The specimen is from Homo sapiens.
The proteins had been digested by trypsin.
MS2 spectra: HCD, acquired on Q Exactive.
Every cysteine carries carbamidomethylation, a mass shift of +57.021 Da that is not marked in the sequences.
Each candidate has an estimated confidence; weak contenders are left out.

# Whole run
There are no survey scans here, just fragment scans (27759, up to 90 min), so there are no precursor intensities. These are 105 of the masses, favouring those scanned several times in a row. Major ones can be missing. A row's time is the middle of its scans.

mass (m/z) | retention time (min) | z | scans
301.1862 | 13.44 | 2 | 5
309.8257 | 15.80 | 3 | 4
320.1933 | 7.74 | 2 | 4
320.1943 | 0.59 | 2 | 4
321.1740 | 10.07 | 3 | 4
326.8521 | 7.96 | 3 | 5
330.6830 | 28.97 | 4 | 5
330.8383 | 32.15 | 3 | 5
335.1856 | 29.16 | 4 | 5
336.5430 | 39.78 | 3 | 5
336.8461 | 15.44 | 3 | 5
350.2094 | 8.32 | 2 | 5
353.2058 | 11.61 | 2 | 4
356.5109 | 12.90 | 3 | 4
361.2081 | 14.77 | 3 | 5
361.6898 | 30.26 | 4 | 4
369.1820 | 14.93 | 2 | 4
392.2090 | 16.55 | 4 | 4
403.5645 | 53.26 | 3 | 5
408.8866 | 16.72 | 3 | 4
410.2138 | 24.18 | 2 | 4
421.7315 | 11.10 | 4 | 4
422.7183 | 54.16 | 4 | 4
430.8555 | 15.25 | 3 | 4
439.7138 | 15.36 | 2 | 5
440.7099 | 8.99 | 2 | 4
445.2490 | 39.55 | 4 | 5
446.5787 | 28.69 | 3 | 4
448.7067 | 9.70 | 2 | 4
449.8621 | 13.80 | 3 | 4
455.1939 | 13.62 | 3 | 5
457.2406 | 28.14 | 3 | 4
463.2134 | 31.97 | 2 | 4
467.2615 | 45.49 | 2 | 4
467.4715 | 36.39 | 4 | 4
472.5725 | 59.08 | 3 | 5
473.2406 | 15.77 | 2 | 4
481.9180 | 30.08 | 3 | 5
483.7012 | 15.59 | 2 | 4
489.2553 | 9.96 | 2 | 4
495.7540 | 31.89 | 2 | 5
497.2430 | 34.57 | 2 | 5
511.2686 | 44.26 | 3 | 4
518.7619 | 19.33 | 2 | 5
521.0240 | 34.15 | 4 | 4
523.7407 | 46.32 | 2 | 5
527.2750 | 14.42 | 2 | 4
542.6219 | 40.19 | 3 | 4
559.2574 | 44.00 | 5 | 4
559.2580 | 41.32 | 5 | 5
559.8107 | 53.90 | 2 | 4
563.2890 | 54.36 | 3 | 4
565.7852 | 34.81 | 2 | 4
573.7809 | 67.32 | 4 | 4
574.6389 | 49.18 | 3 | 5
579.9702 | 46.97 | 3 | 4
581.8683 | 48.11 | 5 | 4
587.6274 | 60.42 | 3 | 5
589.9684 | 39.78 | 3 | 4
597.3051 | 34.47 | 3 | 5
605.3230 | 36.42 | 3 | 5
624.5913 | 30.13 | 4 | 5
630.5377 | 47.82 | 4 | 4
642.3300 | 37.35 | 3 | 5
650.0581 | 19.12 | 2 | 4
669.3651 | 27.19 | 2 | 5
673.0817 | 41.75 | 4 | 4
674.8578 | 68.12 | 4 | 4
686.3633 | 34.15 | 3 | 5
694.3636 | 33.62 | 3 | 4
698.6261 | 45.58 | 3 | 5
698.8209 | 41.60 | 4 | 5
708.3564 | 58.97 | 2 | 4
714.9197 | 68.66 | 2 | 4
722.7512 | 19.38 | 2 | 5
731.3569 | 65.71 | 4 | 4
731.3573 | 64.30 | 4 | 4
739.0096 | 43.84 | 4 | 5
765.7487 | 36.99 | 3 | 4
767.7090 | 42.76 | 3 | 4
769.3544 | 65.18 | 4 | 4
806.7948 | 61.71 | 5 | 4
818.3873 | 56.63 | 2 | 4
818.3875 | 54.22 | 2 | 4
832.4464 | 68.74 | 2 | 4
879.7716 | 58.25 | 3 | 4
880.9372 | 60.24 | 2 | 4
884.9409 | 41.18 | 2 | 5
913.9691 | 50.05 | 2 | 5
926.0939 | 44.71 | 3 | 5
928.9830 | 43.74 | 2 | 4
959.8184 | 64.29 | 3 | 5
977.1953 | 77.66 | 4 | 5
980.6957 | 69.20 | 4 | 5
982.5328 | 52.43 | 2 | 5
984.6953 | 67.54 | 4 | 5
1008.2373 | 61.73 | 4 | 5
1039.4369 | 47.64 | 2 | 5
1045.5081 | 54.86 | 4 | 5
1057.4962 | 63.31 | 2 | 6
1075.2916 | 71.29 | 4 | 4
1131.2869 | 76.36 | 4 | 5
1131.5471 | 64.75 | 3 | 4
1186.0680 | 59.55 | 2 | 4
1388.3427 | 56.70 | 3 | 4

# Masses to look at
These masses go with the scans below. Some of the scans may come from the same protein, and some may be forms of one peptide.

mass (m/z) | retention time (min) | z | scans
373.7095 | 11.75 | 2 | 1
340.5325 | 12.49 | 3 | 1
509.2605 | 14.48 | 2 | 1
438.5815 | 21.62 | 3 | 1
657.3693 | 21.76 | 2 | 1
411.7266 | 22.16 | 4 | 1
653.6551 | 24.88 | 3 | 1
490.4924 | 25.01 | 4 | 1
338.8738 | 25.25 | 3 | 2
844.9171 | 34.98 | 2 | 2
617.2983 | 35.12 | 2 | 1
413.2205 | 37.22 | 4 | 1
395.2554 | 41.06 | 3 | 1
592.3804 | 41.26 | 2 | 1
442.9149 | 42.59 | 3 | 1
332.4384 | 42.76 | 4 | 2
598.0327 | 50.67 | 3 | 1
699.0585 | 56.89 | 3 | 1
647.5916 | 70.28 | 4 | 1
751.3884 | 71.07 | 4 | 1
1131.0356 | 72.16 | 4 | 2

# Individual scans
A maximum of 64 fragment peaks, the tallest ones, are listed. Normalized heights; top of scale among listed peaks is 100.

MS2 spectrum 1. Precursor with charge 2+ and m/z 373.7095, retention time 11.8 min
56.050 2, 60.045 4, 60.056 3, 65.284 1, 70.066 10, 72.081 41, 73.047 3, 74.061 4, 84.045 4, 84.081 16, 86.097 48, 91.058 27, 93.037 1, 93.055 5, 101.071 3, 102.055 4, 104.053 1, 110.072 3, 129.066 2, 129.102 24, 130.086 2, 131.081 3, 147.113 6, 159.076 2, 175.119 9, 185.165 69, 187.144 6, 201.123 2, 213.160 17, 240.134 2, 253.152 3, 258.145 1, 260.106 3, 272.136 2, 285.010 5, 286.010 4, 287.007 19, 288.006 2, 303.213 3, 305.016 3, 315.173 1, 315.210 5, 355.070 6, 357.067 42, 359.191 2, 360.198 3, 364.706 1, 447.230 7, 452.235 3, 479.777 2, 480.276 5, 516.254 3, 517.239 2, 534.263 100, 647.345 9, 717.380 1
Best match: VISSANR - 90%
What each peak is:
* 60.045 = imm S
* 72.081 = imm V
* 86.097 = imm L/I
* 131.081 = int. SA-CO
* 159.076 = int. SA
* 175.119 = y1
* 185.165 = a2
* 201.123 = int. IS
* 213.160 = b2
* 272.136 = y2-NH3
* 315.173 = y6-H2O++
* 359.191 = int. ISSA
* 360.198 = y3
* 364.706 = parent-H2O++
* 447.230 = y4
* 516.254 = y5-H2O
* 517.239 = y5-NH3
* 534.263 = y5
* 647.345 = y6

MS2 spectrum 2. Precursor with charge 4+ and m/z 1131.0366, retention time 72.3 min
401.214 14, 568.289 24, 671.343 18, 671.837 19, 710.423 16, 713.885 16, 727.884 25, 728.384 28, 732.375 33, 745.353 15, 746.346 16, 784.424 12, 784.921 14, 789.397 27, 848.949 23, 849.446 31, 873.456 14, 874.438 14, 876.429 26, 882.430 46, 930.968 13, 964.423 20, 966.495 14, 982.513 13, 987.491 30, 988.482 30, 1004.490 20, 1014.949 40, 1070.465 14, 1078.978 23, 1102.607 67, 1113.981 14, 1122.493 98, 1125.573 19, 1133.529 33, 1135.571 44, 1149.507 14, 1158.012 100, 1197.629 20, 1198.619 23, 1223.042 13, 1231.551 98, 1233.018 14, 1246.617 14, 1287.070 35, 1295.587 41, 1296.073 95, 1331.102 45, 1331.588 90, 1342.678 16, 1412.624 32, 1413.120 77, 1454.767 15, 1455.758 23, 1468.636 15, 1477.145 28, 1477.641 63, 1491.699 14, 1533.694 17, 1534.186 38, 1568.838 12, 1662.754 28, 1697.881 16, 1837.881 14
Best match: unassigned

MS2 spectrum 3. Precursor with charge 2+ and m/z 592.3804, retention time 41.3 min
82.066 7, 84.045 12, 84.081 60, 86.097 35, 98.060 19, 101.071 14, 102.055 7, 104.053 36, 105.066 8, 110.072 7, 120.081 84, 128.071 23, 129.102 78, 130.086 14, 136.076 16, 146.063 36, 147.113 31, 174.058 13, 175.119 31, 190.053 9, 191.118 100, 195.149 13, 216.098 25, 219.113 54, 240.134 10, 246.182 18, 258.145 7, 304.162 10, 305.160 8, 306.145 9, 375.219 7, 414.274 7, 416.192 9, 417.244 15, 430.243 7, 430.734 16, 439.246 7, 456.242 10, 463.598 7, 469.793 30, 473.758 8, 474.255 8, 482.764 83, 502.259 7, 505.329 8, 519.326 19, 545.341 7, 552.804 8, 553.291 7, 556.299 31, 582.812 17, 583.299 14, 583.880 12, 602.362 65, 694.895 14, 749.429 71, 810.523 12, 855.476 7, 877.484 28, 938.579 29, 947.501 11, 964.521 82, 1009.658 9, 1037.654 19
Best match: KIRDILAQVK - 90%
What each peak is:
* 84.045 = imm Q-NH3
* 84.081 = imm K-NH3
* 86.097 = imm L/I
* 101.071 = imm Q
* 129.102 = y1-H2O
* 130.086 = y1-NH3
* 147.113 = y1
* 246.182 = y2
* 469.793 = b8++
* 519.326 = b9++
* 810.523 = b7
* 938.579 = b8
* 1009.658 = a9
* 1037.654 = b9

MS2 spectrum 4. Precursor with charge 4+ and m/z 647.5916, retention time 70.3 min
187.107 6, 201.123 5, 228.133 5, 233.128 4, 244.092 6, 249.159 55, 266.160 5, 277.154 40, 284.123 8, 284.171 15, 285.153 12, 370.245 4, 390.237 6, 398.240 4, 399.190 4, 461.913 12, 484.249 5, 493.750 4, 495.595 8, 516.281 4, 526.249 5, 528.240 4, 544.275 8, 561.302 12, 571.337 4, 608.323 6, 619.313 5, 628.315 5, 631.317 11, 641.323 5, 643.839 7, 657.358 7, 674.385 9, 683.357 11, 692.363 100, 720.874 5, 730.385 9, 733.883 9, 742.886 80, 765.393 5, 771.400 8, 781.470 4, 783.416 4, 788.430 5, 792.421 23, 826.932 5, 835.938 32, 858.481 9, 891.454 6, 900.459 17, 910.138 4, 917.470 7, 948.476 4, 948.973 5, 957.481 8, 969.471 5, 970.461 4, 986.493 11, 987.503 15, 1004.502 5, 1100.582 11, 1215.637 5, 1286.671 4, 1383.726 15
Best match: LYIGNLNESVTPADLEKVFAEHK - 99%
What each peak is:
* 187.107 = int. SV
* 201.123 = int. VT
* 228.133 = int. NL
* 244.092 = int. NE
* 249.159 = a2
* 266.160 = y2-H2O
* 277.154 = b2
* 284.123 = int. PAD
* 284.171 = y2
* 285.153 = int. IGN
* 390.237 = b3
* 398.240 = int. IGNL
* 461.913 = y12+++
* 484.249 = y4
* 495.595 = y13+++
* 526.249 = int. PADLE
* 544.275 = b5-NH3
* 561.302 = b5
* 608.323 = y10++
* 619.313 = y22++++
* 631.317 = y5
* 643.839 = y11++
* 657.358 = b6-NH3
* 674.385 = b6
* 683.357 = y12-H2O++
* 692.363 = y12++
* 730.385 = y6
* 733.883 = y13-H2O++
* 742.886 = y13++
* 771.400 = b7-NH3
* 783.416 = y14-H2O++
* 788.430 = b7
* 792.421 = y14++
* 826.932 = y15-H2O++
* 835.938 = y15++
* 858.481 = y7
* 891.454 = y16-H2O++
* 900.459 = y16++
* 917.470 = b8
* 948.476 = y17-H2O++
* 948.973 = y17-NH3++
* 957.481 = y17++
* 986.493 = b9-H2O
* 1004.502 = b9
* 1215.637 = y10
* 1286.671 = y11
* 1383.726 = y12

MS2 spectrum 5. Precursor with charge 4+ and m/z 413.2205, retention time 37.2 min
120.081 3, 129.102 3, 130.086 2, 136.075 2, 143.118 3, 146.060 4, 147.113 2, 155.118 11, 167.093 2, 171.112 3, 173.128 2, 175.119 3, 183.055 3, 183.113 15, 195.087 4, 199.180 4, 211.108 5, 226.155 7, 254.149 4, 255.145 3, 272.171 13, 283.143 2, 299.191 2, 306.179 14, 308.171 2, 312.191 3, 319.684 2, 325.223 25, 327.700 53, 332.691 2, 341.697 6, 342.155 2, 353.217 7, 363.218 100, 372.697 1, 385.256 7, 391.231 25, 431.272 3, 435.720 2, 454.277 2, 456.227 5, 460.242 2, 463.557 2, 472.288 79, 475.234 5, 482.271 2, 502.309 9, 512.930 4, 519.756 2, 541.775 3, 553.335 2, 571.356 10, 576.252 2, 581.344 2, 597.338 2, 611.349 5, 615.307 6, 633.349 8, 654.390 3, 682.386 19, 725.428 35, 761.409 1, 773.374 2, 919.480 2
Best match: IIGHFYASQMAQRK - 90%
What each peak is:
* 120.081 = imm F
* 129.102 = y1-H2O
* 130.086 = y1-NH3
* 136.075 = imm Y
* 147.113 = y1
* 199.180 = a2
* 372.697 = y6-NH3++
* 431.272 = y3
* 456.227 = y11+++
* 460.242 = y8++
* 475.234 = y12+++
* 502.309 = y4
* 512.930 = y13+++
* 541.775 = y9++
* 615.307 = y10++
* 633.349 = y5
* 761.409 = y6
* 919.480 = y8

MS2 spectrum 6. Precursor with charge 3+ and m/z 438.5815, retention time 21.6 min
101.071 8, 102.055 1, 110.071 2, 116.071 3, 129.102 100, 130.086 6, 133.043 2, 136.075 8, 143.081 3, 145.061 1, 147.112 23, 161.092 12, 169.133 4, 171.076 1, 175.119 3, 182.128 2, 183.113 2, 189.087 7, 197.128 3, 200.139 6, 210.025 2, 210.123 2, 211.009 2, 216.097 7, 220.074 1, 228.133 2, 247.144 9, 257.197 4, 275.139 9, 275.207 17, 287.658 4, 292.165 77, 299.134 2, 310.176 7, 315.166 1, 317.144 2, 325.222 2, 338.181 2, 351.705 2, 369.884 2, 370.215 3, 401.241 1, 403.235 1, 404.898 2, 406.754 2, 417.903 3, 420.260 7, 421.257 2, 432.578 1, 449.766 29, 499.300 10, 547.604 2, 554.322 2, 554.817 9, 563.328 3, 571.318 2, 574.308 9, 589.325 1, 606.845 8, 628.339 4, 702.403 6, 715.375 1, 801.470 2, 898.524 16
Best match: TSQVPVKHVYR - 99%
What each peak is:
* 101.071 = imm Q
* 110.071 = imm H
* 136.075 = imm Y
* 161.092 = a2
* 171.076 = b2-H2O
* 175.119 = y1
* 189.087 = b2
* 287.658 = y4++
* 299.134 = b3-H2O
* 315.166 = int. SQV
* 317.144 = b3
* 325.222 = int. PVK
* 338.181 = y2
* 351.705 = y5++
* 401.241 = y6++
* 404.898 = y10+++
* 432.578 = parent-H2O+++
* 449.766 = y7++
* 499.300 = y8++
* 554.817 = y9-NH3++
* 563.328 = y9++
* 574.308 = y4
* 606.845 = y10++
* 702.403 = y5
* 801.470 = y6
* 898.524 = y7

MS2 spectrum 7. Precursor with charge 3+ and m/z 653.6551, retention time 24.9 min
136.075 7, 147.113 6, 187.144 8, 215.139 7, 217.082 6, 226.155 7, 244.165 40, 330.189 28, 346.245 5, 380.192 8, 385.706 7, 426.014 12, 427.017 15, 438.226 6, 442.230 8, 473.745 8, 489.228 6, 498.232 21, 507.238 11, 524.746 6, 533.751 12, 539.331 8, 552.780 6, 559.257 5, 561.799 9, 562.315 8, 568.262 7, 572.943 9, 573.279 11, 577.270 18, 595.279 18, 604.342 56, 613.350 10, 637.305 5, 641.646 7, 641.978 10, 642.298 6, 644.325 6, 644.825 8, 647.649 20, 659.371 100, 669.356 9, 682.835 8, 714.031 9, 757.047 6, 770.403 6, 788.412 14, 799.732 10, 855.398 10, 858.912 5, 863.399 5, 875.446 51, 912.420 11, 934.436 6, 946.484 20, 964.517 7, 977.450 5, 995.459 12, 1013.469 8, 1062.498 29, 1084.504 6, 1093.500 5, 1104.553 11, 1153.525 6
Best match: ELHNTPYGTASEPSEKAK - 99%
What each peak is:
* 136.075 = imm Y
* 147.113 = y1
* 215.139 = a2
* 217.082 = int. SE
* 330.189 = y6++
* 346.245 = y3
* 380.192 = b3
* 385.706 = y7-H2O++
* 438.226 = y8++
* 442.230 = int. PSEK
* 473.745 = y9++
* 498.232 = b9-H2O++
* 507.238 = b9++
* 533.751 = b10-H2O++
* 552.780 = y11++
* 562.315 = y5
* 572.943 = y16+++
* 573.279 = y16+++ isotope
* 577.270 = b5-H2O
* 595.279 = b5
* 647.649 = parent-H2O+++
* 659.371 = y6
* 682.835 = y13++
* 770.403 = y7-H2O
* 788.412 = y7
* 855.398 = b7
* 858.912 = y16++
* 875.446 = y8
* 912.420 = b8
* 946.484 = y9
* 995.459 = b9-H2O
* 1013.469 = b9
* 1084.504 = b10
* 1104.553 = y11
* 1153.525 = b11-H2O

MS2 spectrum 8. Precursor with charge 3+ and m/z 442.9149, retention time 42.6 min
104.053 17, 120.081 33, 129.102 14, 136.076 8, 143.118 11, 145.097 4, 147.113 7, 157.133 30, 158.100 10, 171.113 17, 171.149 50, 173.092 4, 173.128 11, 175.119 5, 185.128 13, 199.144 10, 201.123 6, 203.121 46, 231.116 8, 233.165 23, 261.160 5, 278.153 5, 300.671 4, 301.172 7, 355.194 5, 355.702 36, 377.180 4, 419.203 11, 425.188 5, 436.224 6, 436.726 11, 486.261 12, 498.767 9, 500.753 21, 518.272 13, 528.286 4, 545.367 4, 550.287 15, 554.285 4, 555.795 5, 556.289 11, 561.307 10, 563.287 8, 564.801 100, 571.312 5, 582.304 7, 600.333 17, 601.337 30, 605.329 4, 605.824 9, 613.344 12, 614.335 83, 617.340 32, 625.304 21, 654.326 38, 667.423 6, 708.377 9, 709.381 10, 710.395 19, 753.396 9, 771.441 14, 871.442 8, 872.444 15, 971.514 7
Best match: VVFRDPYRFK - 99%
What each peak is:
* 120.081 = imm F
* 129.102 = y1-H2O
* 136.076 = imm Y
* 147.113 = y1
* 171.149 = a2
* 199.144 = b2
* 355.702 = y5++
* 419.203 = int. FRD
* 518.272 = int. VFRD
* 555.795 = y8-H2O++
* 556.289 = y8-NH3++
* 564.801 = y8++
* 582.304 = b9-NH3++
* 605.329 = y9-H2O++
* 605.824 = y9-NH3++
* 613.344 = y4
* 614.335 = y9++
* 617.340 = b5
* 710.395 = y5

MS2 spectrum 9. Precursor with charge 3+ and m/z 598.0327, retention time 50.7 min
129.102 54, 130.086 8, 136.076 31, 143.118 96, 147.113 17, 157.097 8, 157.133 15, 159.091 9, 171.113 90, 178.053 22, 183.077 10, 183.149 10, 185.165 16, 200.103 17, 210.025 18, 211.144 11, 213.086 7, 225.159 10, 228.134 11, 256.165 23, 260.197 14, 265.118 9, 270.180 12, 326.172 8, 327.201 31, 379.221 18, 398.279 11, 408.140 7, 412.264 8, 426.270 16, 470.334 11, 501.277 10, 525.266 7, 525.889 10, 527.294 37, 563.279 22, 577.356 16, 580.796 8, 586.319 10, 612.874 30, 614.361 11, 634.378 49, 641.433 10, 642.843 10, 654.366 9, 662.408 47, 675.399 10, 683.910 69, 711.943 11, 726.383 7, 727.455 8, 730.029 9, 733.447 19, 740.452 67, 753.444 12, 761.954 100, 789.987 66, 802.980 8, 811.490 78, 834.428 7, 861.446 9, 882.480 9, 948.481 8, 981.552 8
Best match: AVVGVVAGGGRIDK(carb)PILK - 70%
What each peak is:
* 129.102 = y1-H2O
* 130.086 = y1-NH3
* 143.118 = a2
* 147.113 = y1
* 157.097 = int. VG
* 171.113 = b2
* 183.149 = int. PI-CO
* 211.144 = int. PI
* 228.134 = int. VAG
* 256.165 = int. VVG
* 260.197 = y2
* 270.180 = b3
* 327.201 = b4
* 398.279 = a5
* 426.270 = b5
* 470.334 = y4
* 634.378 = y12++
* 641.433 = y5
* 675.399 = y13-NH3++
* 683.910 = y13++
* 733.447 = y14++
* 753.444 = y15-NH3++
* 761.954 = y15++
* 802.980 = y16-NH3++
* 811.490 = y16++

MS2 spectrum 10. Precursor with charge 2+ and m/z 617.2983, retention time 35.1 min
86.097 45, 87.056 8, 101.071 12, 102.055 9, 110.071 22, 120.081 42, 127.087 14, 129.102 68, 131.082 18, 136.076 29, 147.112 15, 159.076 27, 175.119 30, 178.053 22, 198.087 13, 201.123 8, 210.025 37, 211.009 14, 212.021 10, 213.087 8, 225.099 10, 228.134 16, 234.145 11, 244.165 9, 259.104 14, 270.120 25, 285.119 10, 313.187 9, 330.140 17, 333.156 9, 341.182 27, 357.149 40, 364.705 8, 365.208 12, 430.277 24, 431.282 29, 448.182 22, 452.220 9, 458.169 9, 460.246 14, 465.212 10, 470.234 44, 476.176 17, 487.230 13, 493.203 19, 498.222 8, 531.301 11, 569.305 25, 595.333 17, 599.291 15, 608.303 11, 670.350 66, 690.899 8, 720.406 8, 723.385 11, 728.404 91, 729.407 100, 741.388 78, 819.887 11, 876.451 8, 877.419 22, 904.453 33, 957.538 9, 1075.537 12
Best match: ASGNYATVISHN - 99%
What each peak is:
* 86.097 = imm L/I
* 87.056 = imm N
* 110.071 = imm H
* 131.082 = a2
* 136.076 = imm Y
* 159.076 = b2
* 198.087 = b3-H2O
* 259.104 = int. SGN
* 270.120 = y2
* 330.140 = b4
* 357.149 = y3
* 452.220 = y4-H2O
* 465.212 = a5
* 470.234 = y4
* 476.176 = b5-NH3
* 493.203 = b5
* 569.305 = y5
* 670.350 = y6
* 723.385 = y7-H2O
* 741.388 = y7
* 904.453 = y8

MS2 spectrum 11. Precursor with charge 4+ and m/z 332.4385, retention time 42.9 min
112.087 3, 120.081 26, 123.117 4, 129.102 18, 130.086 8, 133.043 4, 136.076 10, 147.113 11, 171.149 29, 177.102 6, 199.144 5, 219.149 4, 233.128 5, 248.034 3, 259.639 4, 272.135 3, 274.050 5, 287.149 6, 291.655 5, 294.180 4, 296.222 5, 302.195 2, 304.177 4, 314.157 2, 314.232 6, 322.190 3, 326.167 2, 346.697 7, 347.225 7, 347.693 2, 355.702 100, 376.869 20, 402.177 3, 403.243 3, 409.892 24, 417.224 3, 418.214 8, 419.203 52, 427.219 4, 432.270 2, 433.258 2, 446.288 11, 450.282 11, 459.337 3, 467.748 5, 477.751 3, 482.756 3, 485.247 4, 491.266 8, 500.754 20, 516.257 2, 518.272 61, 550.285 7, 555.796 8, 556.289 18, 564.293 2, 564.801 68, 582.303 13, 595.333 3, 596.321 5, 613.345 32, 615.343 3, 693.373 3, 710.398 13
Same neutral mass as scan 8, at another charge and at about the same time. Recurring here: scan 8's b2, y1, y4, y5, y5++ and y8++.
Best match: VVFRDPYRFK - 99%
What each peak is:
* 112.087 = imm R-NH3
* 120.081 = imm F
* 129.102 = y1-H2O
* 130.086 = y1-NH3
* 136.076 = imm Y
* 147.113 = y1
* 171.149 = a2
* 199.144 = b2
* 272.135 = int. RD
* 294.180 = y2
* 304.177 = int. FR
* 355.702 = y5++
* 376.869 = y8+++
* 403.243 = int. VFR
* 409.892 = y9+++
* 417.224 = int. PYR
* 419.203 = int. FRD
* 432.270 = y3-H2O
* 433.258 = y3-NH3
* 450.282 = y3
* 482.756 = y7-NH3++
* 491.266 = y7++
* 516.257 = int. FRDP
* 518.272 = int. VFRD
* 555.796 = y8-H2O++
* 556.289 = y8-NH3++
* 564.293 = int. PYRF
* 564.801 = y8++
* 582.303 = b9-NH3++
* 595.333 = y4-H2O
* 596.321 = y4-NH3
* 613.345 = y4
* 693.373 = y5-NH3
* 710.398 = y5

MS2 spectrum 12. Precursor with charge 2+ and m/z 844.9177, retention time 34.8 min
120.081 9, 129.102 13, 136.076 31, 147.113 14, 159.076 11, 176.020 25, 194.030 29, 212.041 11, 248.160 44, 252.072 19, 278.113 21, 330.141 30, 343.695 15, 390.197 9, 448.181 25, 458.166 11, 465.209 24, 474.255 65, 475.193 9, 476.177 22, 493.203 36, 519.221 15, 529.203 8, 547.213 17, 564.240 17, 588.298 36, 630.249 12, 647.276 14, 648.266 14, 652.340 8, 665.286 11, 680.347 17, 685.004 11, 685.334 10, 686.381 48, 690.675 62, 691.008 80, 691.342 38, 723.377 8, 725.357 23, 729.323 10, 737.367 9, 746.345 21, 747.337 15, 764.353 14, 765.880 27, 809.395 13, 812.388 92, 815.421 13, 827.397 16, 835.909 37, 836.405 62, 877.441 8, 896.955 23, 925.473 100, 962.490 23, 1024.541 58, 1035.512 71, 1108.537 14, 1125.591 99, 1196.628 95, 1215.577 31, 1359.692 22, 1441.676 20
Compared with scan 10, this peptide measures about 455.24 Da heavier. The peaks in common include that scan's b2, b4 and b5. Shifted by that mass: that scan's y2 to 725.357 (y6 here), y3 to 812.388 (y7 here), y4 to 925.473 (y8 here), y5 to 1024.541 (y9 here), y6 to 1125.591 (y10 here).
Best match: ASGNYATVISHNPETK - 99%
What each peak is:
* 129.102 = y1-H2O
* 136.076 = imm Y
* 147.113 = y1
* 159.076 = b2
* 248.160 = y2
* 278.113 = int. NY
* 330.141 = b4
* 465.209 = a5
* 474.255 = y4
* 475.193 = b5-H2O
* 476.177 = b5-NH3
* 493.203 = b5
* 547.213 = b6-NH3
* 564.240 = b6
* 588.298 = y5
* 647.276 = b7-H2O
* 648.266 = b7-NH3
* 665.286 = b7
* 680.347 = y12++
* 725.357 = y6
* 737.367 = y13++
* 746.345 = b8-H2O
* 747.337 = b8-NH3
* 764.353 = b8
* 765.880 = y14++
* 809.395 = y15++
* 812.388 = y7
* 835.909 = parent-H2O++
* 836.405 = parent-NH3++
* 877.441 = b9
* 925.473 = y8
* 1024.541 = y9
* 1125.591 = y10
* 1196.628 = y11
* 1215.577 = b12
* 1359.692 = y12
* 1441.676 = b14

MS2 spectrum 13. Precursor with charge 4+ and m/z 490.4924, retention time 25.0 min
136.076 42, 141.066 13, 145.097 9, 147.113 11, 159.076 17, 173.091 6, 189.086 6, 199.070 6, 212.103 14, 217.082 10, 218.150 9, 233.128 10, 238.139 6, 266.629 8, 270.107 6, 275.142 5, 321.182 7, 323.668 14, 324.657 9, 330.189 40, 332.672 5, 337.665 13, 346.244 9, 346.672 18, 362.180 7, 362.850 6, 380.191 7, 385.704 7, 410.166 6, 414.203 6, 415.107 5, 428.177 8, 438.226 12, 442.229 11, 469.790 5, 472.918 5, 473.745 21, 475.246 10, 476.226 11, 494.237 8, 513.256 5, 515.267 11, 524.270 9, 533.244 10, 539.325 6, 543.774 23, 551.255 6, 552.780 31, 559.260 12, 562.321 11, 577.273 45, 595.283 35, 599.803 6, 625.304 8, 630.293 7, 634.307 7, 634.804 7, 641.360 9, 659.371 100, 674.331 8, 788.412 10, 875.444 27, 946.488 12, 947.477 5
The same neutral mass as scan 7, at another charge and at about the same time. Recurring here: scan 7's y6, y6++, y7, y8, y8++, y9, y9++ and y11++.
Best match: ELHNTPYGTASEPSEKAK - 99%
What each peak is:
* 136.076 = imm Y
* 141.066 = int. GT-H2O
* 145.097 = int. TA-CO
* 147.113 = y1
* 159.076 = int. GT
* 173.091 = int. TA
* 189.086 = int. SE-CO
* 199.070 = int. SE-H2O
* 217.082 = int. SE
* 218.150 = y2
* 321.182 = y6-H2O++
* 330.189 = y6++
* 337.665 = b6-H2O++
* 346.244 = y3
* 346.672 = b6++
* 362.180 = b3-H2O
* 380.191 = b3
* 385.704 = y7-H2O++
* 438.226 = y8++
* 442.229 = int. PSEK
* 473.745 = y9++
* 476.226 = b4-H2O
* 494.237 = b4
* 515.267 = y10-H2O++
* 524.270 = y10++
* 543.774 = y11-H2O++
* 552.780 = y11++
* 562.321 = y5
* 577.273 = b5-H2O
* 595.283 = b5
* 625.304 = y12-H2O++
* 634.307 = y12++
* 634.804 = y12++ isotope
* 641.360 = y6-H2O
* 659.371 = y6
* 674.331 = b6-H2O
* 788.412 = y7
* 875.444 = y8
* 946.488 = y9

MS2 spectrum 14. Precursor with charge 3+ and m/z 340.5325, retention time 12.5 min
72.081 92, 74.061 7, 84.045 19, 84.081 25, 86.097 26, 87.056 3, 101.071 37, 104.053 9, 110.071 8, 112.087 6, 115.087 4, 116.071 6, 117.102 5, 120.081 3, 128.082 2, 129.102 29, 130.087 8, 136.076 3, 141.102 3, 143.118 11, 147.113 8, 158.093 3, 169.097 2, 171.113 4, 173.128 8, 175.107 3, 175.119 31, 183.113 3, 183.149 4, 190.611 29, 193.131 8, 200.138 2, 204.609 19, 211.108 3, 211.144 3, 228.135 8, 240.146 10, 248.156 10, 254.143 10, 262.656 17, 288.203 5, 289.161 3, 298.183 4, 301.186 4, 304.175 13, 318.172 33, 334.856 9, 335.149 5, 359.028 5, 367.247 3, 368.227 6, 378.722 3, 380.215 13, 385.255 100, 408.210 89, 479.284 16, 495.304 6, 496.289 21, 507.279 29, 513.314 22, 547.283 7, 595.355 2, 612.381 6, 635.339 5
Best match: GRGHVQPIR - 99%
What each peak is:
* 72.081 = imm V
* 84.045 = imm Q-NH3
* 86.097 = imm L/I
* 101.071 = imm Q
* 110.071 = imm H
* 112.087 = imm R-NH3
* 158.093 = y1-NH3
* 175.119 = y1
* 183.149 = int. PI-CO
* 193.131 = y3++
* 200.138 = int. VQ-CO
* 204.609 = b4++
* 211.144 = int. PI
* 228.135 = int. VQ
* 254.143 = b5++
* 288.203 = y2
* 298.183 = y5-NH3++
* 318.172 = b6++
* 334.856 = parent-NH3+++
* 367.247 = y3-H2O
* 368.227 = y3-NH3
* 380.215 = a4
* 385.255 = y3
* 408.210 = b4
* 479.284 = a5
* 495.304 = y4-H2O
* 496.289 = y4-NH3
* 507.279 = b5
* 513.314 = y4
* 595.355 = y5-NH3
* 612.381 = y5
* 635.339 = b6

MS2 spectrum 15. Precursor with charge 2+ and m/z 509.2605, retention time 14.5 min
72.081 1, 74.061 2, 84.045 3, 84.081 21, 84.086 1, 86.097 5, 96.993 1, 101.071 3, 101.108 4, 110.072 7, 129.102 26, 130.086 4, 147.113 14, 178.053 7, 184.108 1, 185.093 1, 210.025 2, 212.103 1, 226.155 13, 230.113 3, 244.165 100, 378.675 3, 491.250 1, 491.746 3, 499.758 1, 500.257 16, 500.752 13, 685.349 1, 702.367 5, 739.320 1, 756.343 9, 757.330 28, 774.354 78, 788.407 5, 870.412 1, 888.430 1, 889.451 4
Best match: QTLCRDPK - 95%
What each peak is:
* 74.061 = imm T
* 84.045 = imm Q-NH3
* 84.081 = imm K-NH3
* 86.097 = imm L/I
* 101.071 = a1
* 101.108 = imm K
* 129.102 = y1-H2O
* 130.086 = y1-NH3
* 147.113 = y1
* 212.103 = b2-H2O
* 226.155 = y2-H2O
* 230.113 = b2
* 244.165 = y2
* 378.675 = b6-H2O++
* 500.257 = parent-H2O++
* 756.343 = b6-H2O
* 757.330 = b6-NH3
* 774.354 = b6
* 788.407 = y6
* 889.451 = y7

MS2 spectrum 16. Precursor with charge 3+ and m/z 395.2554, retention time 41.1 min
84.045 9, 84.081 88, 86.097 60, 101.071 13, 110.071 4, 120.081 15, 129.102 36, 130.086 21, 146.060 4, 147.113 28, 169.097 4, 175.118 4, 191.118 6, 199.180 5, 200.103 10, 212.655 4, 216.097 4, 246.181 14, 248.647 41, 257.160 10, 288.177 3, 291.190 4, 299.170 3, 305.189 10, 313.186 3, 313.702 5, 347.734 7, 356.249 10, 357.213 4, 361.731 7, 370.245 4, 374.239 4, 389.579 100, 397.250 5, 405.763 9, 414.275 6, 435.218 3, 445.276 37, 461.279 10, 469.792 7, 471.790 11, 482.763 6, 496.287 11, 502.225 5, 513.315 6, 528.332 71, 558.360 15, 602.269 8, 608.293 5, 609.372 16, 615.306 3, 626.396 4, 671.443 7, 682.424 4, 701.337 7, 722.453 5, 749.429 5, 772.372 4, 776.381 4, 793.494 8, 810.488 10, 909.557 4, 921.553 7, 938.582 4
The same neutral mass as scan 3, in a different charge state and at about the same time. Shared peaks include that scan's b8, b8++, y1 and y2.
Best match: KIRDILAQVK - 99%
What each peak is:
* 84.045 = imm Q-NH3
* 84.081 = imm K-NH3
* 86.097 = imm L/I
* 101.071 = imm Q
* 129.102 = y1-H2O
* 130.086 = y1-NH3
* 147.113 = y1
* 200.103 = int. AQ
* 246.181 = y2
* 248.647 = b4-NH3++
* 257.160 = b4++
* 299.170 = int. AQV
* 305.189 = b5-NH3++
* 313.186 = int. LAQ
* 313.702 = b5++
* 357.213 = y3-NH3
* 361.731 = b6-NH3++
* 370.245 = b6++
* 374.239 = y3
* 389.579 = parent-NH3+++
* 397.250 = b7-NH3++
* 405.763 = b7++
* 445.276 = y4
* 461.279 = b8-NH3++
* 469.792 = b8++
* 471.790 = y8++
* 496.287 = b4-NH3
* 513.315 = b4
* 528.332 = y9++
* 558.360 = y5
* 609.372 = b5-NH3
* 626.396 = b5
* 671.443 = y6
* 722.453 = b6-NH3
* 793.494 = b7-NH3
* 921.553 = b8-NH3
* 938.582 = b8

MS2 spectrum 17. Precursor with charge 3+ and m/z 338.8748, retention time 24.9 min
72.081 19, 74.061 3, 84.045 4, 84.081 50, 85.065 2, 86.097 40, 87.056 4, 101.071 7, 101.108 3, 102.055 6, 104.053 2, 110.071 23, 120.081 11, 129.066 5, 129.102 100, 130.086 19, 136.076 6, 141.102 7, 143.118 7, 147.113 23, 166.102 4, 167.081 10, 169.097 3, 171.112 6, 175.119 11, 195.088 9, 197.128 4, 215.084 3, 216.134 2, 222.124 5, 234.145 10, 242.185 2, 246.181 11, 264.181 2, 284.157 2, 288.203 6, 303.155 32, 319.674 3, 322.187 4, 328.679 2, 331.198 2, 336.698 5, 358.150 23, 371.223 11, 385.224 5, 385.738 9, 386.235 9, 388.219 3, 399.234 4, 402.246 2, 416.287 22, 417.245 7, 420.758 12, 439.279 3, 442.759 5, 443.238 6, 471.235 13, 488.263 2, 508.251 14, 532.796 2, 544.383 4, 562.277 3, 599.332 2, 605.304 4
Best match: HGYIKGIVK - 99%
What each peak is:
* 72.081 = imm V
* 74.061 = y1++
* 84.081 = imm K-NH3
* 86.097 = imm L/I
* 101.108 = imm K
* 110.071 = imm H
* 129.102 = y1-H2O
* 130.086 = y1-NH3
* 136.076 = imm Y
* 147.113 = y1
* 195.088 = b2
* 246.181 = y2
* 264.181 = y5-NH3++
* 319.674 = b6-H2O++
* 328.679 = b6++
* 358.150 = b3
* 385.224 = b7++
* 416.287 = y4
* 439.279 = y8++
* 443.238 = a4
* 471.235 = b4
* 544.383 = y5
* 599.332 = b5

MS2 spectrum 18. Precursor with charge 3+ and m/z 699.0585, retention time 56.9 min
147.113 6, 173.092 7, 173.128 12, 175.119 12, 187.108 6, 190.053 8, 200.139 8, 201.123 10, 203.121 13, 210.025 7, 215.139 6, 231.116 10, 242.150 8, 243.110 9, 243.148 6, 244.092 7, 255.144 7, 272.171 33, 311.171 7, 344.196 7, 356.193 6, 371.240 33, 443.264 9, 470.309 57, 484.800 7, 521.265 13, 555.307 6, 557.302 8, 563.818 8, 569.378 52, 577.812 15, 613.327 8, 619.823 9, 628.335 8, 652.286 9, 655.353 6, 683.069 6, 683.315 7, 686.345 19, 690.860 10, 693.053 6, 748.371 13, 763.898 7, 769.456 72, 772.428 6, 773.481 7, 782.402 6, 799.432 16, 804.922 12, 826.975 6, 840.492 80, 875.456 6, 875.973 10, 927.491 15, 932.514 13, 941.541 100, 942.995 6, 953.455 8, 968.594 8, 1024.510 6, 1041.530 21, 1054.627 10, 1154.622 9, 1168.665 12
Best match: GGKTVNELQNLTAAEVVVPR - 99%
What each peak is:
* 173.092 = int. TA
* 173.128 = int. TV-CO
* 175.119 = y1
* 201.123 = int. TV
* 215.139 = int. LT
* 242.150 = int. LQ
* 243.110 = int. QN
* 243.148 = b3
* 244.092 = int. NE
* 255.144 = y2-NH3
* 272.171 = y2
* 344.196 = b4
* 356.193 = int. LQN
* 371.240 = y3
* 443.264 = b5
* 470.309 = y4
* 521.265 = b10++
* 557.302 = b6
* 569.378 = y5
* 577.812 = b11++
* 619.823 = b12-NH3++
* 628.335 = b12++
* 686.345 = b7
* 690.860 = b14-NH3++
* 693.053 = parent-H2O+++
* 763.898 = b15++
* 769.456 = y7
* 782.402 = b8-NH3
* 799.432 = b8
* 804.922 = b16-NH3++
* 840.492 = y8
* 927.491 = b9
* 941.541 = y9
* 1024.510 = b10-NH3
* 1041.530 = b10
* 1054.627 = y10
* 1154.622 = b11
* 1168.665 = y11

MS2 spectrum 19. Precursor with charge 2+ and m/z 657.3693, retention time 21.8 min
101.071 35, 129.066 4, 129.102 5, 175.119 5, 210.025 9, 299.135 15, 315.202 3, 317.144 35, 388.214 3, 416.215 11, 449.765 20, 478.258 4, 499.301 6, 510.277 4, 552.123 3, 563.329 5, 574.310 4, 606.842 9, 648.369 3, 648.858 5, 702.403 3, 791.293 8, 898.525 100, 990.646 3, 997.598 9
Same neutral mass as scan 6, in a different charge state and at about the same time. Shared peaks include that scan's y1, y4, y5, y7, y7++, y8++, y9++ and y10++.
Best match: TSQVPVKHVYR - 99%
What each peak is:
* 101.071 = imm Q
* 175.119 = y1
* 299.135 = b3-H2O
* 317.144 = b3
* 416.215 = b4
* 449.765 = y7++
* 499.301 = y8++
* 563.329 = y9++
* 574.310 = y4
* 606.842 = y10++
* 648.369 = parent-H2O++
* 648.858 = parent-NH3++
* 702.403 = y5
* 898.525 = y7
* 997.598 = y8

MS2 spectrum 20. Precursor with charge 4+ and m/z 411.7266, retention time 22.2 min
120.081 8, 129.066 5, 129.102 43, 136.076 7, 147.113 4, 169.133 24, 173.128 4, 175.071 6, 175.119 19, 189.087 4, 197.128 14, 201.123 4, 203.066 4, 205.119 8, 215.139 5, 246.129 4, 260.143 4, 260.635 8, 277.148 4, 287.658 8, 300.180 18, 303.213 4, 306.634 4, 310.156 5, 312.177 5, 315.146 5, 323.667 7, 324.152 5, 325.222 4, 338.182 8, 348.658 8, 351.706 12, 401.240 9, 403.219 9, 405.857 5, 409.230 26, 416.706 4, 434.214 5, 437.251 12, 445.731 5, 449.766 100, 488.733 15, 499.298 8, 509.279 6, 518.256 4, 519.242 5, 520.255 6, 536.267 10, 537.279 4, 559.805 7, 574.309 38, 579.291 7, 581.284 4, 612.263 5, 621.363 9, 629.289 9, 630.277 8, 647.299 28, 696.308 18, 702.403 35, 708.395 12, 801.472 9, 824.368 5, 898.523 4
Relative to scan 19, the neutral mass is about 330.15 Da heavier. The peaks in common include that scan's y1, y4, y5, y7, y7++ and y8++. Moved by the same mass: that scan's b3 to 647.299 (b6 here).
Best match: DSKTSQVPVKHVYR - 99%
What each peak is:
* 136.076 = imm Y
* 169.133 = int. VP-CO
* 175.071 = a2
* 175.119 = y1
* 189.087 = int. TS
* 197.128 = int. VP
* 203.066 = b2
* 287.658 = y4++
* 300.180 = y7+++
* 315.146 = b6-H2O++
* 324.152 = b6++
* 325.222 = int. PVK
* 338.182 = y2
* 351.706 = y5++
* 401.240 = y6++
* 403.219 = b11+++
* 437.251 = y3
* 449.766 = y7++
* 499.298 = y8++
* 519.242 = b5
* 574.309 = y4
* 629.289 = b6-H2O
* 630.277 = b6-NH3
* 647.299 = b6
* 702.403 = y5
* 801.472 = y6
* 898.523 = y7

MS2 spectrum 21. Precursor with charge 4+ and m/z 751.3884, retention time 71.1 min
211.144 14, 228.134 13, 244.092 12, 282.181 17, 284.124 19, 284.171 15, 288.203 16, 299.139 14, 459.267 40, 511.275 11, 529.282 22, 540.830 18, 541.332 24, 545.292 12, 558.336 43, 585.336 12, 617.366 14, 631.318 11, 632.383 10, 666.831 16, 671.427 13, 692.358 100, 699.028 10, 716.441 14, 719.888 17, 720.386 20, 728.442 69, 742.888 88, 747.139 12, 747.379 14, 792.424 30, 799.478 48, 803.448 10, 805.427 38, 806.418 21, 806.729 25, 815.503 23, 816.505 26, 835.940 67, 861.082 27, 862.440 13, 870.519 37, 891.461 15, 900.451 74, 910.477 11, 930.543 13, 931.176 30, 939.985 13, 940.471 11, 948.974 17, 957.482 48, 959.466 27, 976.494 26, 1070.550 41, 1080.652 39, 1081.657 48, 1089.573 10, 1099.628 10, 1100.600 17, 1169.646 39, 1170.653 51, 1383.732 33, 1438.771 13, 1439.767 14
Compared with scan 4, the neutral mass is about 415.19 Da heavier. Recurring here: that scan's y5, y12, y12++, y13++, y14++, y15++, y16++ and y17++. Moved by the same mass: that scan's b3 to 805.427 (b6 here), b5 to 976.494 (b8 here), b6 to 1089.573 (b9 here).
Best match: (ac)-MNKLYIGNLNESVTPADLEKVFAEHK - 99%
What each peak is:
* 228.134 = int. NL
* 244.092 = int. NE
* 284.124 = int. PAD
* 284.171 = y2
* 511.275 = b4-H2O
* 529.282 = b4
* 545.292 = b9++
* 631.318 = y5
* 666.831 = b11++
* 692.358 = y12++
* 742.888 = y13++
* 747.139 = parent-NH3++++
* 792.424 = y14++
* 805.427 = b6
* 835.940 = y15++
* 862.440 = b7
* 891.461 = y16-H2O++
* 900.451 = y16++
* 948.974 = y17-NH3++
* 957.482 = y17++
* 959.466 = b8-NH3
* 976.494 = b8
* 1089.573 = b9
* 1100.600 = y9
* 1383.732 = y12

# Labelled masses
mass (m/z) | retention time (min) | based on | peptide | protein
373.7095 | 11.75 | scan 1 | VISSANR | RPL8
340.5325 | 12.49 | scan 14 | GRGHVQPIR | RPS26 (or a close relative)
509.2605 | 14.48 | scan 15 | QTLCRDPK | KCTD5
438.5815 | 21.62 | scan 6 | TSQVPVKHVYR | KCTD5
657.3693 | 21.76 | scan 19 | TSQVPVKHVYR | KCTD5
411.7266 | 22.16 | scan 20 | DSKTSQVPVKHVYR | KCTD5
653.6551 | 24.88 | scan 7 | ELHNTPYGTASEPSEKAK | KCTD5
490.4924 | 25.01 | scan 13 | ELHNTPYGTASEPSEKAK | KCTD5
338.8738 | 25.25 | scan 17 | HGYIKGIVK | RPL8
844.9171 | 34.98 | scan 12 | ASGNYATVISHNPETK | RPL8
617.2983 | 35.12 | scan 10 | ASGNYATVISHN | RPL8
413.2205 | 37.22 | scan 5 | IIGHFYASQMAQRK | IGF2BP1
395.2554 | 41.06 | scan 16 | KIRDILAQVK | IGF2BP1
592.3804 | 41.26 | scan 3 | KIRDILAQVK | IGF2BP1
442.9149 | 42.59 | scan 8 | VVFRDPYRFK | RPL8
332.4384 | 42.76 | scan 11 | VVFRDPYRFK | RPL8
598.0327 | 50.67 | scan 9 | AVVGVVAGGGRIDK(carb)PILK (uncertain) | RPL8, if the peptide is right
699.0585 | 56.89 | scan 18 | GGKTVNELQNLTAAEVVVPR | IGF2BP1
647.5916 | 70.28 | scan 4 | LYIGNLNESVTPADLEKVFAEHK | IGF2BP1
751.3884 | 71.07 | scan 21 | (ac)-MNKLYIGNLNESVTPADLEKVFAEHK | IGF2BP1
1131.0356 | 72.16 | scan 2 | no label | -

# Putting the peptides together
- Scans 1, 8, 10, 11, 12 and 17: 5 peptides of Large ribosomal subunit protein uL2 (RPL8, P62917). These scans cover residues 38-46, 61-70, 129-144 and 157-163 of its 257 residues. Scan 9 may belong here too.
- Scans 3, 4, 5, 16, 18 and 21: 5 peptides of Insulin-like growth factor 2 mRNA-binding protein 1 (IGF2BP1, Q9NZI8). These scans cover residues 1-26, 506-525 and 539-561 of its 577 residues.
- Scans 6, 7, 13, 15, 19 and 20: 4 peptides of BTB/POZ domain-containing protein KCTD5 (KCTD5, Q9NXV2). These scans cover residues 60-67, 146-159 and 208-225 of its 234 residues.